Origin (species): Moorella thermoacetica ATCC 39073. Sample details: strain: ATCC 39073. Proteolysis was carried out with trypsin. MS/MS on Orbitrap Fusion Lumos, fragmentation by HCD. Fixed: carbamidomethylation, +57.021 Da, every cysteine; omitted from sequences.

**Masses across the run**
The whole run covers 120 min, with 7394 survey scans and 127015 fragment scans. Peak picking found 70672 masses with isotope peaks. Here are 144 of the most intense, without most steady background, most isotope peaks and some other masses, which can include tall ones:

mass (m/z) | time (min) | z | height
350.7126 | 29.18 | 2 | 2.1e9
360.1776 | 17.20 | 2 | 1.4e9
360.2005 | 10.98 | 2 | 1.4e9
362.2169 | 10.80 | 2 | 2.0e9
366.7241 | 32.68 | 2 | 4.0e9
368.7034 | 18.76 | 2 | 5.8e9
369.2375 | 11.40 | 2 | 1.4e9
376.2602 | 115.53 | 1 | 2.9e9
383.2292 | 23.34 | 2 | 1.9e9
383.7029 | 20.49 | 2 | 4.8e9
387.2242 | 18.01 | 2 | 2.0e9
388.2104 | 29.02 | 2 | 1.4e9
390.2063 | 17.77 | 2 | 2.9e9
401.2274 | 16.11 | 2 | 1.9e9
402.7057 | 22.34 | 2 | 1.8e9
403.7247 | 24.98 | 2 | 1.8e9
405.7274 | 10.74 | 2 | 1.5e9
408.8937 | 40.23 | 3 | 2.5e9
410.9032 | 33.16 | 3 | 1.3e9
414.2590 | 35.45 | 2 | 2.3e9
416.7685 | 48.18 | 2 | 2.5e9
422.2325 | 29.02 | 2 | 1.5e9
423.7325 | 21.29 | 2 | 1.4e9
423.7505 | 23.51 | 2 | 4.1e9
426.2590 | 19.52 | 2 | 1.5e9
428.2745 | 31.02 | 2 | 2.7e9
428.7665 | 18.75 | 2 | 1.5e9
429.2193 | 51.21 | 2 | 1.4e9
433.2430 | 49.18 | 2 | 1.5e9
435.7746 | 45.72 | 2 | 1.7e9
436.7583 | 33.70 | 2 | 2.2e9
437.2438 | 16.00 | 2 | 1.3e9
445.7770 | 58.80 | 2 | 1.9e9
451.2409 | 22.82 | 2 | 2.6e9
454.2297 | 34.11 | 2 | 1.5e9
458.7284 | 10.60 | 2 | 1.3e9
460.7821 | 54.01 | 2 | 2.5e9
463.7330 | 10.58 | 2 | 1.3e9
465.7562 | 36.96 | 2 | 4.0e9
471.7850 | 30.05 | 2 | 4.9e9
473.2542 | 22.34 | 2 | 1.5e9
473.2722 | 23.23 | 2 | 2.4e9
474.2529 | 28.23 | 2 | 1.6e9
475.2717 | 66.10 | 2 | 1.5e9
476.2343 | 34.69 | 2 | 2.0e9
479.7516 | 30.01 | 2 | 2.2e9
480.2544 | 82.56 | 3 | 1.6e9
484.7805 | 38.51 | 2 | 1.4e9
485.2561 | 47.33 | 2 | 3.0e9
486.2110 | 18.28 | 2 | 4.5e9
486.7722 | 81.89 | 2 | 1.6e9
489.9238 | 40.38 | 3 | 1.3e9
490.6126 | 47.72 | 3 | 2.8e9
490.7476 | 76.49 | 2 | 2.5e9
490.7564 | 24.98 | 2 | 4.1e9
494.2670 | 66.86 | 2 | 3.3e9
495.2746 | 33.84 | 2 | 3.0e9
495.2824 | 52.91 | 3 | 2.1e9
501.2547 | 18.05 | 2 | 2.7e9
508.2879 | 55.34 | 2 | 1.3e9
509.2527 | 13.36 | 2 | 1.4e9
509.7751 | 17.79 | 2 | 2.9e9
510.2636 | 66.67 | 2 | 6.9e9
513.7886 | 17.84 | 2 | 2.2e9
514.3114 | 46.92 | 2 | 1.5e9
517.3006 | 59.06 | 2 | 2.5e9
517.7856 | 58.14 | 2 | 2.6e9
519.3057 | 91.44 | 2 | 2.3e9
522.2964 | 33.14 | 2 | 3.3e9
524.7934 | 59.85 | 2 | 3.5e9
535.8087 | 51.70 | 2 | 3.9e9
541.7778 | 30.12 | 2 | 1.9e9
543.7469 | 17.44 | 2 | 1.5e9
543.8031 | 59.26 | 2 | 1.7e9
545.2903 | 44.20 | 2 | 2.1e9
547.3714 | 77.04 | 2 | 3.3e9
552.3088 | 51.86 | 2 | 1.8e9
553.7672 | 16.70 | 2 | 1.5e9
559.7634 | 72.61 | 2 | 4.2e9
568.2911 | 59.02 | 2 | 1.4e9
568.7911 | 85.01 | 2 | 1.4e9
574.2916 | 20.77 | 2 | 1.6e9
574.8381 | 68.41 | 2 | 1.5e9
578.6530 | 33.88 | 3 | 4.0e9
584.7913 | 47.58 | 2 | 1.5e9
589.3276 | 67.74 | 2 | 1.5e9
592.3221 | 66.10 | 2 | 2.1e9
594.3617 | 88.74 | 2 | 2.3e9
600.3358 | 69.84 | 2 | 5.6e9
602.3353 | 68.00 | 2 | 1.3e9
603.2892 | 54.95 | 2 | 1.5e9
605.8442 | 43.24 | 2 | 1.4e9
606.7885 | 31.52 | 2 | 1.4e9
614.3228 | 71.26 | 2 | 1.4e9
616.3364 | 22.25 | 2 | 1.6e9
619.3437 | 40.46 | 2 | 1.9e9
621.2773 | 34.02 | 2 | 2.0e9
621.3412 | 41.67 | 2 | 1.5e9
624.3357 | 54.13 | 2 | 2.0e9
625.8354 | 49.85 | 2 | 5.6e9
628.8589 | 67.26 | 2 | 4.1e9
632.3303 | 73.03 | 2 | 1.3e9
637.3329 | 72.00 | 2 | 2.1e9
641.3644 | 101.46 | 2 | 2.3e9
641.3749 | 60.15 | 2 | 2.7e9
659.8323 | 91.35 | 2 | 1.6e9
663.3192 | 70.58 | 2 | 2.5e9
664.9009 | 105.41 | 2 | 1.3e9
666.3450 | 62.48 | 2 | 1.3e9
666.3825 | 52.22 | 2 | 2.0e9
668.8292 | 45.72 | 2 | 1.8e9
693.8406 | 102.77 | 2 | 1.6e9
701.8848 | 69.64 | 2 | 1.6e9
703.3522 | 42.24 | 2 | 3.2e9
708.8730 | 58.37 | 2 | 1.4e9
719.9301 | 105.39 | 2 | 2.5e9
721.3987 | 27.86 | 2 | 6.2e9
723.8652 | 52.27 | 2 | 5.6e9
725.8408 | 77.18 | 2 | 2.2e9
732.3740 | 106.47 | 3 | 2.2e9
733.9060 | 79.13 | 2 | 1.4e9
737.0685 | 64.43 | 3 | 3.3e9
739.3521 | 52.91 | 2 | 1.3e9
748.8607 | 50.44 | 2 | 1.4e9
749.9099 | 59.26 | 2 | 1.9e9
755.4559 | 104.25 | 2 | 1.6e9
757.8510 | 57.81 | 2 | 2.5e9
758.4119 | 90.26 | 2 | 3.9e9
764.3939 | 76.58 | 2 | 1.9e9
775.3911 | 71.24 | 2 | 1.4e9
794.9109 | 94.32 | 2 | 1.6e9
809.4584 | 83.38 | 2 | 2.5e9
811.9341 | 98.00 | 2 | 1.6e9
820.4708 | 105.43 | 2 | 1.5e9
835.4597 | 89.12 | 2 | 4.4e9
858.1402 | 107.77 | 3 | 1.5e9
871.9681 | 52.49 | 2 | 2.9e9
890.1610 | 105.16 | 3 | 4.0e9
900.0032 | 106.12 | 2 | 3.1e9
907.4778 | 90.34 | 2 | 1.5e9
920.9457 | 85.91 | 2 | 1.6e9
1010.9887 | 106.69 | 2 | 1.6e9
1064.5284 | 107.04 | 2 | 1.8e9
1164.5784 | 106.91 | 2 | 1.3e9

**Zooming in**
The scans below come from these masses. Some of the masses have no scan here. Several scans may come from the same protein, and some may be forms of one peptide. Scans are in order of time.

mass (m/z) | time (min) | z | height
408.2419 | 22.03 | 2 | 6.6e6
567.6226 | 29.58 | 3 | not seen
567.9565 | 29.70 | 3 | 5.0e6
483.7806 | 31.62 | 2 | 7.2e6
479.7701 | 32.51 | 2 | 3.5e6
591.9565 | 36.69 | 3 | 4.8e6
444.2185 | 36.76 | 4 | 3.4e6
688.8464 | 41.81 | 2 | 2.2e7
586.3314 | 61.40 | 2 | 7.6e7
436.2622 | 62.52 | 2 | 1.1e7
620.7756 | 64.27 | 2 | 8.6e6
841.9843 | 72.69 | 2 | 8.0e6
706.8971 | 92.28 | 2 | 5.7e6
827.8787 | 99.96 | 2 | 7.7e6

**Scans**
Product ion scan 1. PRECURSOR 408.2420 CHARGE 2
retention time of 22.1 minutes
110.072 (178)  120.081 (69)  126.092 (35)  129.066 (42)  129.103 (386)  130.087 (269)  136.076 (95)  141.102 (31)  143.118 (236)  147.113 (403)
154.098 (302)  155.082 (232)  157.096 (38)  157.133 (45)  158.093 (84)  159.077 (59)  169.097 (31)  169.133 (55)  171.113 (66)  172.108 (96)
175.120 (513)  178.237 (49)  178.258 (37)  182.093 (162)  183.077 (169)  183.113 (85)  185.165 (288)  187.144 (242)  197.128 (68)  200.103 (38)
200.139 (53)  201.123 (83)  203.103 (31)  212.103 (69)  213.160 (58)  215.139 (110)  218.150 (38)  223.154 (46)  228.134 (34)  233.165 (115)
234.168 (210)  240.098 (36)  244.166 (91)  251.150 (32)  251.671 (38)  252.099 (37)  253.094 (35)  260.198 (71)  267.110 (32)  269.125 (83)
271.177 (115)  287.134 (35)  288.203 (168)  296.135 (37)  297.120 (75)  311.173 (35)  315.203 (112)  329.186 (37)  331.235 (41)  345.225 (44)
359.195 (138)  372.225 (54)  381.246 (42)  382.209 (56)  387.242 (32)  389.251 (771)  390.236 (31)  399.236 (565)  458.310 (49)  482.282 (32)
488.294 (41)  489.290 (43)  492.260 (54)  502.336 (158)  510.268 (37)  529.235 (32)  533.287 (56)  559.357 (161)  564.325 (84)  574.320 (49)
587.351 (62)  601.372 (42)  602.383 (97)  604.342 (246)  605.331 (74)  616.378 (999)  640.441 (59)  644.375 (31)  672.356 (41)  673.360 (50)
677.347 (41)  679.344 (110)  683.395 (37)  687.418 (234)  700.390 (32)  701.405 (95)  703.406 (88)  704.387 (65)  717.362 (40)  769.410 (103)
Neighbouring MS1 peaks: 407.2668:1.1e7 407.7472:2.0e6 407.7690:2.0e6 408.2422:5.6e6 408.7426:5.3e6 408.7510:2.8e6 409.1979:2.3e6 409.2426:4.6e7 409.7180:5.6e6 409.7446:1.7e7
Fragment ions: 175.12 = y1 +R | 288.20 = y2 +L | 389.25 = y3 +T | 502.34 = y4 +I | 251.67 = y4++ | 559.36 = y5 +G | 616.38 = y6 +G | 687.42 = y7 +A | 200.10 = b2 +QA | 158.09 = y1-NH3 | 271.18 = y2-NH3 | 372.23 = y3-NH3 | 182.09 = b2-H2O | 183.08 = b2-NH3 | 240.10 = b3-NH3 | 296.14 = b4-H2O | 297.12 = b4-NH3 | 510.27 = b6-H2O | 172.11 = a2 | 399.24 = prec-H2O++ | 228.13 = int GGI
Best candidate: QAGGITLR (99%)
Source protein: Cobalt-precorrin-5B C(1)-methyltransferase (cbiD, Q2RJI7)

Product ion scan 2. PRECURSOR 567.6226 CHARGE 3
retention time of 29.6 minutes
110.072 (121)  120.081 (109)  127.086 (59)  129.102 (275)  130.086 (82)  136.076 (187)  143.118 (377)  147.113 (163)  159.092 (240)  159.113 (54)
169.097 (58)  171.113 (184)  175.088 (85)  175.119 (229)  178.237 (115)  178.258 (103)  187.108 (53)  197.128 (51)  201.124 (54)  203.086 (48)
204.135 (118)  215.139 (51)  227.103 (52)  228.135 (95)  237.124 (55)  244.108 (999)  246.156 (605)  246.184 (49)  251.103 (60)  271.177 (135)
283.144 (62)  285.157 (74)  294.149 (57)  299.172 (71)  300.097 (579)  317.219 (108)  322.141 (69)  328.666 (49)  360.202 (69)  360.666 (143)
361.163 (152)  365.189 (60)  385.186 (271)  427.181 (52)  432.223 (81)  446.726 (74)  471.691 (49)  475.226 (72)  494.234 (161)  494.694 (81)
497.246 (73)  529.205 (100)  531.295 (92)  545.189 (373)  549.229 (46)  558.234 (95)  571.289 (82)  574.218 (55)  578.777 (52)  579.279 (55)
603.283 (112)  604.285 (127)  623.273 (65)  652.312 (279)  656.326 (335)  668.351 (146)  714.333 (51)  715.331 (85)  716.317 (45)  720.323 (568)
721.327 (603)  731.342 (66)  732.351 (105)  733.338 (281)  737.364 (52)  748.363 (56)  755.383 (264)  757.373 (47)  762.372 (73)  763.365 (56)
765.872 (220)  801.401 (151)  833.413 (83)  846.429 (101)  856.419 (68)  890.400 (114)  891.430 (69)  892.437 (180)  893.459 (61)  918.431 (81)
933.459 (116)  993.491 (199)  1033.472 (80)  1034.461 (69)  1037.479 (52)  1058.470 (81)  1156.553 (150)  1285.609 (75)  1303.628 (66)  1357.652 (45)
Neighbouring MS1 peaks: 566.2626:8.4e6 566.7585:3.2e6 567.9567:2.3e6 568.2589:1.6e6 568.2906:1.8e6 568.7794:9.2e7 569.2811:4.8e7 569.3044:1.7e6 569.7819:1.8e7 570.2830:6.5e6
Fragment ions: 175.12 = y1 +R | 246.16 = y2 +A | 432.22 = y4 +AD | 531.30 = y5 +V | 668.35 = y6 +H | 755.38 = y7 +S | 892.44 = y8 +H | 446.73 = y8++ | 993.49 = y9 +T | 497.25 = y9++ | 1156.55 = y10 +Y | 578.78 = y10++ | 1303.63 = y11 +F | 652.31 = y11++ | 737.36 = y13++ +GI | 765.87 = y14++ +G | 801.40 = y15++ +A | 171.11 = b2 +VA | 228.14 = b3 +G | 285.16 = b4 +G | 1285.61 = y11-H2O | 757.37 = y14-NH3++ | 143.12 = a2 | 299.17 = int AGGI | 110.07 = Imm-H | 120.08 = Imm-F | 136.08 = Imm-Y | 579.28 = y10++ M+1
Best candidate: VAGGIFYTHSHVADAR (99%)
Source protein: Cobalt-precorrin-5B C(1)-methyltransferase (cbiD, Q2RJI7)
Likely interfering peptide: VDWQQDANR (2+, m/z 566.26): 360.20 = y3 | 475.23 = y4 | 603.28 = y5 | 731.34 = y6

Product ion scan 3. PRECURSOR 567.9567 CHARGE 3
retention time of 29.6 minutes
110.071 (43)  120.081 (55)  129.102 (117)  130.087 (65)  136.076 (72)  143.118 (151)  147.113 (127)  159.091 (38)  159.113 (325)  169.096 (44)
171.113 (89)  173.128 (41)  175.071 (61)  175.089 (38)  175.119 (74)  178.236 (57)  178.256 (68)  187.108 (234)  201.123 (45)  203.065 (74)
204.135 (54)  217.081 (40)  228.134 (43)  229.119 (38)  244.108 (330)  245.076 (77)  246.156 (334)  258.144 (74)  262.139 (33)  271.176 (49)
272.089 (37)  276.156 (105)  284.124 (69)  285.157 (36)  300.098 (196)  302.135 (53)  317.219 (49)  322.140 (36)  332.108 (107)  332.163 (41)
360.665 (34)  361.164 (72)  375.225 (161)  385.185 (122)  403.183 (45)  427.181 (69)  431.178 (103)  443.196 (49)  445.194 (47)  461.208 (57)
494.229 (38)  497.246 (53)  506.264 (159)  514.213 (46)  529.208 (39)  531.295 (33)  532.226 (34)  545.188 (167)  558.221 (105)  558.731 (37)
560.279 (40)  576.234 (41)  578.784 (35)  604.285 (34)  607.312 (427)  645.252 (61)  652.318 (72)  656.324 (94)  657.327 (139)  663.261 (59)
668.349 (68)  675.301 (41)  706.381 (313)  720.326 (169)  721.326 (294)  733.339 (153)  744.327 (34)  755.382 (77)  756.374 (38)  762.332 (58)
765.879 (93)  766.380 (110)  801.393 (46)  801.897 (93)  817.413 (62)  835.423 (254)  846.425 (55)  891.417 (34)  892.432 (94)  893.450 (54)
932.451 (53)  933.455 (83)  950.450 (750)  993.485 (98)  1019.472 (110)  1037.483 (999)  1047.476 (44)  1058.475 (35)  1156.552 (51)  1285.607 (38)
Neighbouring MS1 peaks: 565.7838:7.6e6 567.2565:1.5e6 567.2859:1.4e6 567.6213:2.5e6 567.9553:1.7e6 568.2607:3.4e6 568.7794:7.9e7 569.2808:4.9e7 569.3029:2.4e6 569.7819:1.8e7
Fragment ions: 175.12 = y1 +R | 246.16 = y2 +A | 531.30 = y5 +VAD | 668.35 = y6 +H | 755.38 = y7 +S | 892.43 = y8 +H | 993.49 = y9 +T | 497.25 = y9++ | 1156.55 = y10 +Y | 578.78 = y10++ | 652.32 = y11++ +F | 765.88 = y14++ +GGI | 801.39 = y15++ +A | 171.11 = b2 +VA | 228.13 = b3 +G | 285.16 = b4 +G | 1285.61 = y11-H2O | 143.12 = a2 | 110.07 = Imm-H | 120.08 = Imm-F | 136.08 = Imm-Y | 766.38 = y14++ M+1 | 801.90 = y15++ M+1
Best candidate: VAGGIFYTHSHVADAR selected as M+1 (99%)
Source protein: Cobalt-precorrin-5B C(1)-methyltransferase (cbiD, Q2RJI7)

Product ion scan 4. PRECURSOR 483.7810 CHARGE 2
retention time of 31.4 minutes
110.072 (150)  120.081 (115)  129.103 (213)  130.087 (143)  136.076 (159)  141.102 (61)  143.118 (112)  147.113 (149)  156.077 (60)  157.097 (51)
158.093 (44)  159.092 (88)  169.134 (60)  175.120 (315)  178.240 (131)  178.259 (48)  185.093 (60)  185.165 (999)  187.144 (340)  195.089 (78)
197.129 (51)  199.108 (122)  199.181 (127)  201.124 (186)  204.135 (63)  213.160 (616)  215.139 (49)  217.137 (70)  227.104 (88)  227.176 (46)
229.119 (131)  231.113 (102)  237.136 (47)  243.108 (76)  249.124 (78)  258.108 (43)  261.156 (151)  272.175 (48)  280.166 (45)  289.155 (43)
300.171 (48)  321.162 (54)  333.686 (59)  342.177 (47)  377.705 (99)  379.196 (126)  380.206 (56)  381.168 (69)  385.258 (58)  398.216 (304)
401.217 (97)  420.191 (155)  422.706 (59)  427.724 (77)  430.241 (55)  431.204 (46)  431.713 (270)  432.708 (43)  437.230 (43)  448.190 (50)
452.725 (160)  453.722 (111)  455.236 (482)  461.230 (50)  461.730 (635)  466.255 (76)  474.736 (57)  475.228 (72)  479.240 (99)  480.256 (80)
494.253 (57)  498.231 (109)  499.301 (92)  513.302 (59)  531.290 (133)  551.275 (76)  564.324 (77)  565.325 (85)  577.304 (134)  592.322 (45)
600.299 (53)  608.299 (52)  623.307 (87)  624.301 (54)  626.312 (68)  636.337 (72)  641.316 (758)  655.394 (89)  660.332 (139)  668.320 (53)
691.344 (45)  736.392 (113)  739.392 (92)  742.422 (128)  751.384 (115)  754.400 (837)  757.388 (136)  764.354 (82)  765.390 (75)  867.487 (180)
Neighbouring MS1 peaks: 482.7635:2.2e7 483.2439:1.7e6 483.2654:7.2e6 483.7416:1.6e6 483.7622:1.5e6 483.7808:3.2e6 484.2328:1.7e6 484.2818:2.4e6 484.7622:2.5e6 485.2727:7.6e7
Fragment ions: 147.11 = y1 +K | 204.14 = y2 +G | 261.16 = y3 +G | 398.22 = y4 +H | 455.24 = y5 +G | 641.32 = y6 +W | 321.16 = y6++ | 754.40 = y7 +L | 377.71 = y7++ | 867.49 = y8 +L | 213.16 = b2 +VL | 129.10 = y1-H2O | 130.09 = y1-NH3 | 380.21 = y4-H2O | 185.17 = a2 | 381.17 = int WGH | 494.25 = int LWGH | 110.07 = Imm-H | 159.09 = Imm-W
Best candidate: VLLWGHGGK (99%)
Source protein: Cobalt-precorrin-5B C(1)-methyltransferase (cbiD, Q2RJI7)

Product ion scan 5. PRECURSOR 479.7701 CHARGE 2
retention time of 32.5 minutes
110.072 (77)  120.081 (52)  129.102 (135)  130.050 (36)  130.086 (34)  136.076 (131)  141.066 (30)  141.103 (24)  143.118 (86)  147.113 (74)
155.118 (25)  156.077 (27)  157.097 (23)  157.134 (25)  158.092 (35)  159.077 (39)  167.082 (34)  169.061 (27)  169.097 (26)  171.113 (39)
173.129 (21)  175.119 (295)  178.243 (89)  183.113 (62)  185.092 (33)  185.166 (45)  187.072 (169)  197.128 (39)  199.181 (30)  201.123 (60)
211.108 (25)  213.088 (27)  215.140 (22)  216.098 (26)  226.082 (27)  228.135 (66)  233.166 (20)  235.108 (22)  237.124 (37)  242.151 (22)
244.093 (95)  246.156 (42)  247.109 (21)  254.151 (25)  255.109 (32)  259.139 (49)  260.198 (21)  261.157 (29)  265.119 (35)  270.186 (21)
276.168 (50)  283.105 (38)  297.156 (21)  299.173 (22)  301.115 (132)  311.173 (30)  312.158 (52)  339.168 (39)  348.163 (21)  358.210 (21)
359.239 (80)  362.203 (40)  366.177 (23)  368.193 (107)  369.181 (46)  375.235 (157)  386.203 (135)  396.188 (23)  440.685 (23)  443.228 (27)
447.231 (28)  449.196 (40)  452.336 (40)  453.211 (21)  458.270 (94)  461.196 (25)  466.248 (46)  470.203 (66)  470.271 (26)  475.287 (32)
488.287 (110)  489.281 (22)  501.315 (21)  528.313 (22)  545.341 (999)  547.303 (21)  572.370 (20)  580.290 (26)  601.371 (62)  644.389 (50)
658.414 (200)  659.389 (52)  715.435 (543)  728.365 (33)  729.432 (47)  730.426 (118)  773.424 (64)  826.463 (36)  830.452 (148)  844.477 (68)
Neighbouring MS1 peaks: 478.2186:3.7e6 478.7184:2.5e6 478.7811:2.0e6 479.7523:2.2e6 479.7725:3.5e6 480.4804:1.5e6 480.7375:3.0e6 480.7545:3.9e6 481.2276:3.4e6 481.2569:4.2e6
Fragment ions: 175.12 = y1 +R | 276.17 = y2 +T | 375.24 = y3 +V | 545.34 = y5 +GI | 244.09 = b3 +GGE | 301.12 = b4 +G | 158.09 = y1-NH3 | 259.14 = y2-NH3 | 358.21 = y3-NH3 | 528.31 = y5-NH3 | 226.08 = b3-H2O | 283.11 = b4-H2O | 396.19 = b5-H2O | 453.21 = b6-H2O | 216.10 = a3 | 143.12 = int GI-CO | 159.08 = int GE-CO | 169.06 = int GE-H2O | 171.11 = int GI | 173.13 = int VT-CO | 183.11 = int VT-H2O | 187.07 = int GE | 201.12 = int VT | 228.14 = int GIG
Best candidate: GGEGIGIVTR (99%)
Source protein: Cobalt-precorrin-5B C(1)-methyltransferase (cbiD, Q2RJI7)

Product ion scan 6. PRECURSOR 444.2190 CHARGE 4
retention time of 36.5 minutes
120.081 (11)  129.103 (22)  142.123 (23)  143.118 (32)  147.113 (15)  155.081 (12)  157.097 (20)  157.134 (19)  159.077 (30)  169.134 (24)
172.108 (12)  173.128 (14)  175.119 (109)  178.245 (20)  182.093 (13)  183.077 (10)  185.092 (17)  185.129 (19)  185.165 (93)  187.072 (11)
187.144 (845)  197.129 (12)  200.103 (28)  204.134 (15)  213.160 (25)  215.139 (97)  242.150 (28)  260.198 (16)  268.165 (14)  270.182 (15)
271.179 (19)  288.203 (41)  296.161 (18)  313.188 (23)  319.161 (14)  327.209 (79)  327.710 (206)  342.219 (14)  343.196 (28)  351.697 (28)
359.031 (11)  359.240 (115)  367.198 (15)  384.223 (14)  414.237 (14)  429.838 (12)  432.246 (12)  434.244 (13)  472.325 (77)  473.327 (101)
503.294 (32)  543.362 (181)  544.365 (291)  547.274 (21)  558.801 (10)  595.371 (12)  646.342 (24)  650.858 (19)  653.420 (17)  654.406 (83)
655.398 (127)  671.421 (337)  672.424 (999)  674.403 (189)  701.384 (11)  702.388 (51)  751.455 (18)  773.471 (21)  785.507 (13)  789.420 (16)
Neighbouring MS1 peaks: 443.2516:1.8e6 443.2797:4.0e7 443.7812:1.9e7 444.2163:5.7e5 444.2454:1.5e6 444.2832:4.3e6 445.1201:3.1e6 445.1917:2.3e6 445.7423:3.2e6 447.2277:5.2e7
Fragment ions: 175.12 = y1 +R | 595.37 = y5 | 751.46 = y7 +GV | 650.86 = y12++ | 434.24 = y12+++ | 187.07 = b2 +DA | 159.08 = a2
Best candidate: DAGDDPDVTHGVAIHVR (90%)
Source protein: Cobalt-precorrin-5B C(1)-methyltransferase (cbiD, Q2RJI7)

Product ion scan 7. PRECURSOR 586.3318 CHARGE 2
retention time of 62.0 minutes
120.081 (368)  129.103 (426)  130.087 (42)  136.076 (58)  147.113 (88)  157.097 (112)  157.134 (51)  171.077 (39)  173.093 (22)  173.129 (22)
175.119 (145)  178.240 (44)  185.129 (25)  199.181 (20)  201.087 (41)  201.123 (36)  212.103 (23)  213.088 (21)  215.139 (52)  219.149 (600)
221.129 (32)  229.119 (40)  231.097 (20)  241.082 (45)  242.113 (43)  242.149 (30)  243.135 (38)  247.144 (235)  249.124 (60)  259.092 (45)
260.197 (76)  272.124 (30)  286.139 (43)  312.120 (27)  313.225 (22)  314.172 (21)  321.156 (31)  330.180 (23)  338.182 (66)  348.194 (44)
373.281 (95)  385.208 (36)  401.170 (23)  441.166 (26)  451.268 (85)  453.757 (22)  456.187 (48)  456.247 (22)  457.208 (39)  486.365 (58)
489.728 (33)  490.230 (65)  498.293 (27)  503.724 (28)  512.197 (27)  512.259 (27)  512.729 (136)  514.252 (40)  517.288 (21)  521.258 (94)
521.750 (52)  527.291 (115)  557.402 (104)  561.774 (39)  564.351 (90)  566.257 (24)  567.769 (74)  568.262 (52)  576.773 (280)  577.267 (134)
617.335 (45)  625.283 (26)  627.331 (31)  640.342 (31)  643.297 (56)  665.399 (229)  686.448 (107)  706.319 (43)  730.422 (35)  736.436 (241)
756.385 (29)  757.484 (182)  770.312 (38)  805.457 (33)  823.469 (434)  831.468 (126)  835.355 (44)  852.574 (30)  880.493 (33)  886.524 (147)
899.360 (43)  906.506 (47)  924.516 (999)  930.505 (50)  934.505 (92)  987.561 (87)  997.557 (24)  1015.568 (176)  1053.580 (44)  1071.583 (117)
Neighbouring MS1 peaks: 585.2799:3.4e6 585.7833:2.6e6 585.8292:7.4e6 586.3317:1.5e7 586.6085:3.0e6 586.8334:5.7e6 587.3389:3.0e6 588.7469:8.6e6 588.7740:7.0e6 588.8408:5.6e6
Fragment ions: 147.11 = y1 +K | 260.20 = y2 +I | 373.28 = y3 +I | 486.37 = y4 +I | 557.40 = y5 +A | 686.45 = y6 +E | 757.48 = y7 +A | 886.52 = y8 +E | 1015.57 = y9 +E | 157.10 = b2 +GV | 286.14 = b3 +E | 130.09 = y1-NH3 | 997.56 = y9-H2O | 129.10 = a2
Best candidate: GVEEAEAIIIK (99%)
Source protein: Cobalt-precorrin-5B C(1)-methyltransferase (cbiD, Q2RJI7)
Likely interfering peptide: VFTSATLIYR (2+, m/z 585.83): 175.12 = y1 | 247.14 = b2 | 338.18 = y2 | 348.19 = b3 | 451.27 = y3 | 564.35 = y4 | 665.40 = y5 | 736.44 = y6 | 823.47 = y7 | 924.52 = y8 | 1071.58 = y9

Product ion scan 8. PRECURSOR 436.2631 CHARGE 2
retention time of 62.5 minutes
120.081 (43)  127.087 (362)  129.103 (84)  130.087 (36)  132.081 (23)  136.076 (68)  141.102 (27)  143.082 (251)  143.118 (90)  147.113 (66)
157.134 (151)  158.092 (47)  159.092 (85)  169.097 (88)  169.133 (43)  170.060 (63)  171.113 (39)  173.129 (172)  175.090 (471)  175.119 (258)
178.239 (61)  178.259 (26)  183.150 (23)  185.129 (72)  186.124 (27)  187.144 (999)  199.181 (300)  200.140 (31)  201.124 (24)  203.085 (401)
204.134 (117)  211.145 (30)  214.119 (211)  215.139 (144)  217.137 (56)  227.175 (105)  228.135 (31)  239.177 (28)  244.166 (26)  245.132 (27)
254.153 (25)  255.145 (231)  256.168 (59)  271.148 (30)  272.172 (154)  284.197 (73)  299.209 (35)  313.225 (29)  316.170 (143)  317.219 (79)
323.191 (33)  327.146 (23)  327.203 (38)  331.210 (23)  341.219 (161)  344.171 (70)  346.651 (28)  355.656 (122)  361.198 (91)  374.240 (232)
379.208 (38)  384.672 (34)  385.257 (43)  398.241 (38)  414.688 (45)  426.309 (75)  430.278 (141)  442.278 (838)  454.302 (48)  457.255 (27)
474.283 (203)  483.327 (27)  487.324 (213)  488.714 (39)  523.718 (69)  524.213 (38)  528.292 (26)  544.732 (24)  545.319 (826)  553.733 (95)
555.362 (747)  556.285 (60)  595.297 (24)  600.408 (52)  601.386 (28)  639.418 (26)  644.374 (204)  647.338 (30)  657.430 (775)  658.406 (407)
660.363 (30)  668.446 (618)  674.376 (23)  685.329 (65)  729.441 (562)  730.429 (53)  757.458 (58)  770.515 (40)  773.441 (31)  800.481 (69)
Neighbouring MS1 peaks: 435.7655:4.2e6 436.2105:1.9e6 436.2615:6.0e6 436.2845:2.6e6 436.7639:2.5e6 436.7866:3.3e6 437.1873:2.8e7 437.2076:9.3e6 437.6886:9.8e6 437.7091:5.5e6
Fragment ions: 175.12 = y1 +R | 361.20 = y2 +W | 474.28 = y3 +L | 545.32 = y4 +A | 658.41 = y5 +L | 729.44 = y6 +A | 800.48 = y7 +A | 143.08 = b2 +AA | 214.12 = b3 +A | 327.20 = b4 +L | 398.24 = b5 +A | 158.09 = y1-NH3 | 344.17 = y2-NH3 | 457.26 = y3-NH3 | 528.29 = y4-NH3 | 186.12 = a3 | 299.21 = a4 | 159.09 = Imm-W
Best candidate: AAALALWR (99%)
Source protein: Cobalt-precorrin-5B C(1)-methyltransferase (cbiD, Q2RJI7)
Likely interfering peptide: TLGIIGLGK (2+, m/z 436.28): 147.11 = y1 | 204.13 = y2 | 215.14 = b2 | 317.22 = y3 | 374.24 = y4 | 487.32 = y5 | 600.41 = y6 | 657.43 = y7 | 770.52 = y8

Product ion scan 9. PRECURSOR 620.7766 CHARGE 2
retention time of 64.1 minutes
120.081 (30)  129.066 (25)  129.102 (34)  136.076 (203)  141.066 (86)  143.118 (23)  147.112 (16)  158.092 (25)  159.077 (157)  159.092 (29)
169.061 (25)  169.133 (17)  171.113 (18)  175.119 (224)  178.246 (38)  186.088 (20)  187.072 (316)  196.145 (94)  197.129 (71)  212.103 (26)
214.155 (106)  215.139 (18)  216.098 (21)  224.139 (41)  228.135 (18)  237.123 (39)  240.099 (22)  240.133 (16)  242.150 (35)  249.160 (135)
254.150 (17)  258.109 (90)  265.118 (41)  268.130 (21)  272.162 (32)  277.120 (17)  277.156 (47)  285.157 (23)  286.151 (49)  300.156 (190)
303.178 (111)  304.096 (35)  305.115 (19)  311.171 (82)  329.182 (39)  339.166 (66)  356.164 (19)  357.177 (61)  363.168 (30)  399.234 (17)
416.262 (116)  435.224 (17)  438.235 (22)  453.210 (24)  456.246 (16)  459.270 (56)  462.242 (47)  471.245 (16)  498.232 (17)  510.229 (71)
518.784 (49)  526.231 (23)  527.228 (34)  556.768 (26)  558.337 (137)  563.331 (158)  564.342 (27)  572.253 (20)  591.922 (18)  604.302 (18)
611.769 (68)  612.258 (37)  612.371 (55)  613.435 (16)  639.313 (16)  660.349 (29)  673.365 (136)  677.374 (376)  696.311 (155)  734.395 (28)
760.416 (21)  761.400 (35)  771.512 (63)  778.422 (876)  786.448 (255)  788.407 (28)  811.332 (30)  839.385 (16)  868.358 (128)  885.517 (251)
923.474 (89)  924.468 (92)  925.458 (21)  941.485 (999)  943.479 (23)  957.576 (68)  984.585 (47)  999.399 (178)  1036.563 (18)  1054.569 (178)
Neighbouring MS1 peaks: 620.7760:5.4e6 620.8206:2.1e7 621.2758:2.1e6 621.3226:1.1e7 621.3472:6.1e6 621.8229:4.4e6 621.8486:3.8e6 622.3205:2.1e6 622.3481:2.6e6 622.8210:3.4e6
Fragment ions: 175.12 = y1 +R | 453.21 = y3 +YD | 510.23 = y4 +G | 696.31 = y5 +W | 811.33 = y6 +D | 868.36 = y7 +G | 999.40 = y8 +M | 242.15 = b2 +QI | 158.09 = y1-NH3 | 224.14 = b2-H2O | 356.16 = b3-NH3 | 527.23 = b5-H2O | 214.16 = a2 | 611.77 = prec-H2O++ | 612.26 = prec-NH3++ | 136.08 = Imm-Y | 159.09 = Imm-W
Best candidate: QIMGDWGYDR (99%)
Source protein: Cobalt-precorrin-5B C(1)-methyltransferase (cbiD, Q2RJI7)
Likely interfering peptide: GEIYTNFIQR (2+, m/z 620.82): 187.07 = b2 | 300.16 = b3 | 303.18 = y2 | 416.26 = y3 | 563.33 = y4 | 677.37 = y5 | 778.42 = y6 | 941.49 = y7 | 1054.57 = y8

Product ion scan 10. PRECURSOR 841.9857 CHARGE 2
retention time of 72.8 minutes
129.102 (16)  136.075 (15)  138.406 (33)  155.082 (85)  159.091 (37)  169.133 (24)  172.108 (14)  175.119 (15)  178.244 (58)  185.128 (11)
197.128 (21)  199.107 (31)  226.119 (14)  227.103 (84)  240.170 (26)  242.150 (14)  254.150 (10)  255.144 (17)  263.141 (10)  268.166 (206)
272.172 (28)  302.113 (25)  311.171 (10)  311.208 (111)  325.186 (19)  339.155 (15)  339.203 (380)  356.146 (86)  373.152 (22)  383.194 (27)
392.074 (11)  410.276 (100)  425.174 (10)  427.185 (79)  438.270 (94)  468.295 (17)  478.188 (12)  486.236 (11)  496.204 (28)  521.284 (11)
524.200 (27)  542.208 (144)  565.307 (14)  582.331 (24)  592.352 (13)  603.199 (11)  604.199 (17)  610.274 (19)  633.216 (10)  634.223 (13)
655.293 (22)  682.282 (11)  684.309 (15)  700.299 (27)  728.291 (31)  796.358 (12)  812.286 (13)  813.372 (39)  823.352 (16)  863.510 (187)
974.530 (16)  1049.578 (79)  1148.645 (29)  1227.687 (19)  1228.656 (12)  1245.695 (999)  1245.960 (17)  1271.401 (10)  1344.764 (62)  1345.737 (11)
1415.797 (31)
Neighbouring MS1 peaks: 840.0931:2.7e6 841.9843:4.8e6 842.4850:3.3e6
Fragment ions: 175.12 = y1 +R | 272.17 = y2 +P | 468.30 = y4 +PV | 582.33 = y5 +N | 863.51 = y8 +PAI | 1049.58 = y10 +GE | 1148.65 = y11 +V | 1245.70 = y12 +P | 1344.76 = y13 +V | 1415.80 = y14 +A | 155.08 = b2 +PG | 268.17 = b3 +L | 339.20 = b4 +A | 438.27 = b5 +V | 255.14 = y2-NH3 | 565.31 = y5-NH3 | 974.53 = y9-H2O | 1227.69 = y12-H2O | 1228.66 = y12-NH3 | 240.17 = a3 | 311.21 = a4 | 410.28 = a5 | 169.13 = int VP-CO | 185.13 = int LA | 197.13 = int VP | 199.11 = int EP-CO | 227.10 = int EP | 242.15 = int GLA | 254.15 = int PVG | 311.17 = int NPV | 325.19 = int INP | 383.19 = int PVGE
Best candidate: PGLAVPVGEPAINPVPR (99%)
Source protein: Cobalt-precorrin-5B C(1)-methyltransferase (cbiD, Q2RJI7)

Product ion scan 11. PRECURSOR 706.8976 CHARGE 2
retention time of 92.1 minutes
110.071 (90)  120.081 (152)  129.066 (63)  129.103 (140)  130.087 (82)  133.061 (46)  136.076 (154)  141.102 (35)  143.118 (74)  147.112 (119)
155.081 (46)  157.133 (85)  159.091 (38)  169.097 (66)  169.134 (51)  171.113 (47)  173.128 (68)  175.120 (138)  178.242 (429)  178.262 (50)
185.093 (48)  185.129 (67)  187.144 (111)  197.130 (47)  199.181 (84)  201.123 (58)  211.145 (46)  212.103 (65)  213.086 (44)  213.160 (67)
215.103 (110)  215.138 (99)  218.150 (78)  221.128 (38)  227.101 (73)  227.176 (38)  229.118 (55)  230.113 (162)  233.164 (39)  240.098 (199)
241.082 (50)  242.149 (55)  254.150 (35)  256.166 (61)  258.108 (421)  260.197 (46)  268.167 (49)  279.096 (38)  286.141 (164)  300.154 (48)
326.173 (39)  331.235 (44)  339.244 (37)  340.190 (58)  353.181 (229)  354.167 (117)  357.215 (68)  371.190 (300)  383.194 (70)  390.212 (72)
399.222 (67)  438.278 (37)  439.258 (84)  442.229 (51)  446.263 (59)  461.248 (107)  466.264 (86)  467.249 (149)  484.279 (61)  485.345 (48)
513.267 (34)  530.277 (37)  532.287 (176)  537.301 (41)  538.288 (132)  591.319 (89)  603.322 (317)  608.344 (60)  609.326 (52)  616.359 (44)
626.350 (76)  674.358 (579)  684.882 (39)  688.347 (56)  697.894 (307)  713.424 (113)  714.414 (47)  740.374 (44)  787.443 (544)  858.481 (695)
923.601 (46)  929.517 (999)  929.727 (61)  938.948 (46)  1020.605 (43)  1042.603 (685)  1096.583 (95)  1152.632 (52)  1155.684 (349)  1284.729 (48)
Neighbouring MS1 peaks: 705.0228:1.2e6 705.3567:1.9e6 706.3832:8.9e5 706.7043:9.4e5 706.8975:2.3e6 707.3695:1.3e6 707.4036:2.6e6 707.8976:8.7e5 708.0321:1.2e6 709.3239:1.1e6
Fragment ions: 175.12 = y1 +R | 390.21 = y4 +GAS | 461.25 = y5 +A | 532.29 = y6 +A | 603.32 = y7 +A | 674.36 = y8 +A | 787.44 = y9 +L | 858.48 = y10 +A | 929.52 = y11 +A | 1042.60 = y12 +I | 1155.68 = y13 +I | 1284.73 = y14 +E | 258.11 = b2 +QE | 371.19 = b3 +I | 484.28 = b4 +I | 626.35 = b6 +AA | 240.10 = b2-H2O | 241.08 = b2-NH3 | 353.18 = b3-H2O | 354.17 = b3-NH3 | 466.26 = b4-H2O | 467.25 = b4-NH3 | 537.30 = b5-H2O | 538.29 = b5-NH3 | 608.34 = b6-H2O | 609.33 = b6-NH3 | 230.11 = a2 | 697.89 = prec-H2O++ | 129.07 = int AG | 157.13 = int IA-CO | 185.13 = int IA | 199.18 = int II-CO | 227.18 = int II | 256.17 = int IAA
Best candidate: QEIIAALAAAAGASR (99%)
Source protein: Cobalt-precorrin-5B C(1)-methyltransferase (cbiD, Q2RJI7)

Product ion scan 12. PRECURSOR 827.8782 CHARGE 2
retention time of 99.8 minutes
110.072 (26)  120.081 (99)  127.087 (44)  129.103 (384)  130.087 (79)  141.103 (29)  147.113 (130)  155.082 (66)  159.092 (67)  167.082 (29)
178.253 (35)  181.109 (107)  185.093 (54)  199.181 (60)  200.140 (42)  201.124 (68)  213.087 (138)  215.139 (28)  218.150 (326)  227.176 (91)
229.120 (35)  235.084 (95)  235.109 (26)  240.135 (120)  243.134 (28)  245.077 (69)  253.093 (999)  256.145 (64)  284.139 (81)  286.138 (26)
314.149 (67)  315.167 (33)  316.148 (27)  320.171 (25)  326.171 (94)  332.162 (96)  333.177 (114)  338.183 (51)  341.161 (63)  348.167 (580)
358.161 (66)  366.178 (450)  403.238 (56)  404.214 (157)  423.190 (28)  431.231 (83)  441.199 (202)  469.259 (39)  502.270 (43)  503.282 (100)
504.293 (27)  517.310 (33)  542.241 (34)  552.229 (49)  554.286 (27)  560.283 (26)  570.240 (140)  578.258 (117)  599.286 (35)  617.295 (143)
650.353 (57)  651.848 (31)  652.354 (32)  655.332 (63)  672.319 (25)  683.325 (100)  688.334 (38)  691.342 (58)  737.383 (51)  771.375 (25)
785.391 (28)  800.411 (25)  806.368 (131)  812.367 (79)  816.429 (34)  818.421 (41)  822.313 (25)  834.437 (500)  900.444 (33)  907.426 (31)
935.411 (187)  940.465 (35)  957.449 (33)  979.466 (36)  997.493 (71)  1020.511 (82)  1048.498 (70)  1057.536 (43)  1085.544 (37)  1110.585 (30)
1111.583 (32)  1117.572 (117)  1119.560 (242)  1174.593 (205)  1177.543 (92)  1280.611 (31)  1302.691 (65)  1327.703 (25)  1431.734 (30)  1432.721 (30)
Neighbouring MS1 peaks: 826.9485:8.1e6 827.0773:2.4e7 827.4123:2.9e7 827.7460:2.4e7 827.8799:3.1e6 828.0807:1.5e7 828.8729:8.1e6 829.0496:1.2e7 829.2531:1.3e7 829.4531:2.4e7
Fragment ions: 517.31 = y5 | 818.42 = y7 +WD | 1119.56 = y10 +PGF | 560.28 = y10++ | 800.41 = y7-H2O | 120.08 = Imm-F | 159.09 = Imm-W
Best candidate: GSDFEPGFWDSLAAR (60%)
Source protein: Cobalt-precorrin-5B C(1)-methyltransferase (cbiD, Q2RJI7), if the peptide is right
Likely interfering peptide: HDIPDLDELEKGPWPSFVADAK (3+, m/z 827.08): 147.11 = y1 | 218.15 = y2 | 253.09 = b2 | 333.18 = y3 | 366.18 = b3 | 404.21 = y4 | 503.28 = y5 | 578.26 = b5 | 650.35 = y6 | 691.34 = b6 | 737.38 = y7 | 806.37 = b7 | 834.44 = y8 | 935.41 = b8 | 1020.51 = y9 | 1048.50 = b9 | 1117.57 = y10 | 1174.59 = y11 | 1177.54 = b10 | 1302.69 = y12 | 1431.73 = y13

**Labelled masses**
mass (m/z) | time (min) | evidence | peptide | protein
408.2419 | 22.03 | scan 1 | QAGGITLR | cbiD
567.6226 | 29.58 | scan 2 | VAGGIFYTHSHVADAR | cbiD
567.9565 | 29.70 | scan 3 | VAGGIFYTHSHVADAR selected as M+1 | cbiD
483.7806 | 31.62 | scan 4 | VLLWGHGGK | cbiD
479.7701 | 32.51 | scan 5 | GGEGIGIVTR | cbiD
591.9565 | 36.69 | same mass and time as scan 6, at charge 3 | DAGDDPDVTHGVAIHVR | cbiD
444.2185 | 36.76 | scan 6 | DAGDDPDVTHGVAIHVR | cbiD
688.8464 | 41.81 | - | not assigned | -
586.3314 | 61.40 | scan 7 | GVEEAEAIIIK | cbiD
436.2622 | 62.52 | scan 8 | AAALALWR | cbiD
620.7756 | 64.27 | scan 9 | QIMGDWGYDR | cbiD
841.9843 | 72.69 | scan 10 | PGLAVPVGEPAINPVPR | cbiD
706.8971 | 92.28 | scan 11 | QEIIAALAAAAGASR | cbiD
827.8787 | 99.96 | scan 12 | GSDFEPGFWDSLAAR (uncertain) | cbiD, if the peptide is right

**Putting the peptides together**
- Scans 1, 2, 3, 4, 5, 6, 7, 8, 9, 10 and 11: 10 peptides of Cobalt-precorrin-5B C(1)-methyltransferase (cbiD, Q2RJI7). These scans cover residues 21-28, 54-81, 85-119, 244-252, 256-286 and 356-365 of its 365 residues. Scan 12 may belong here too.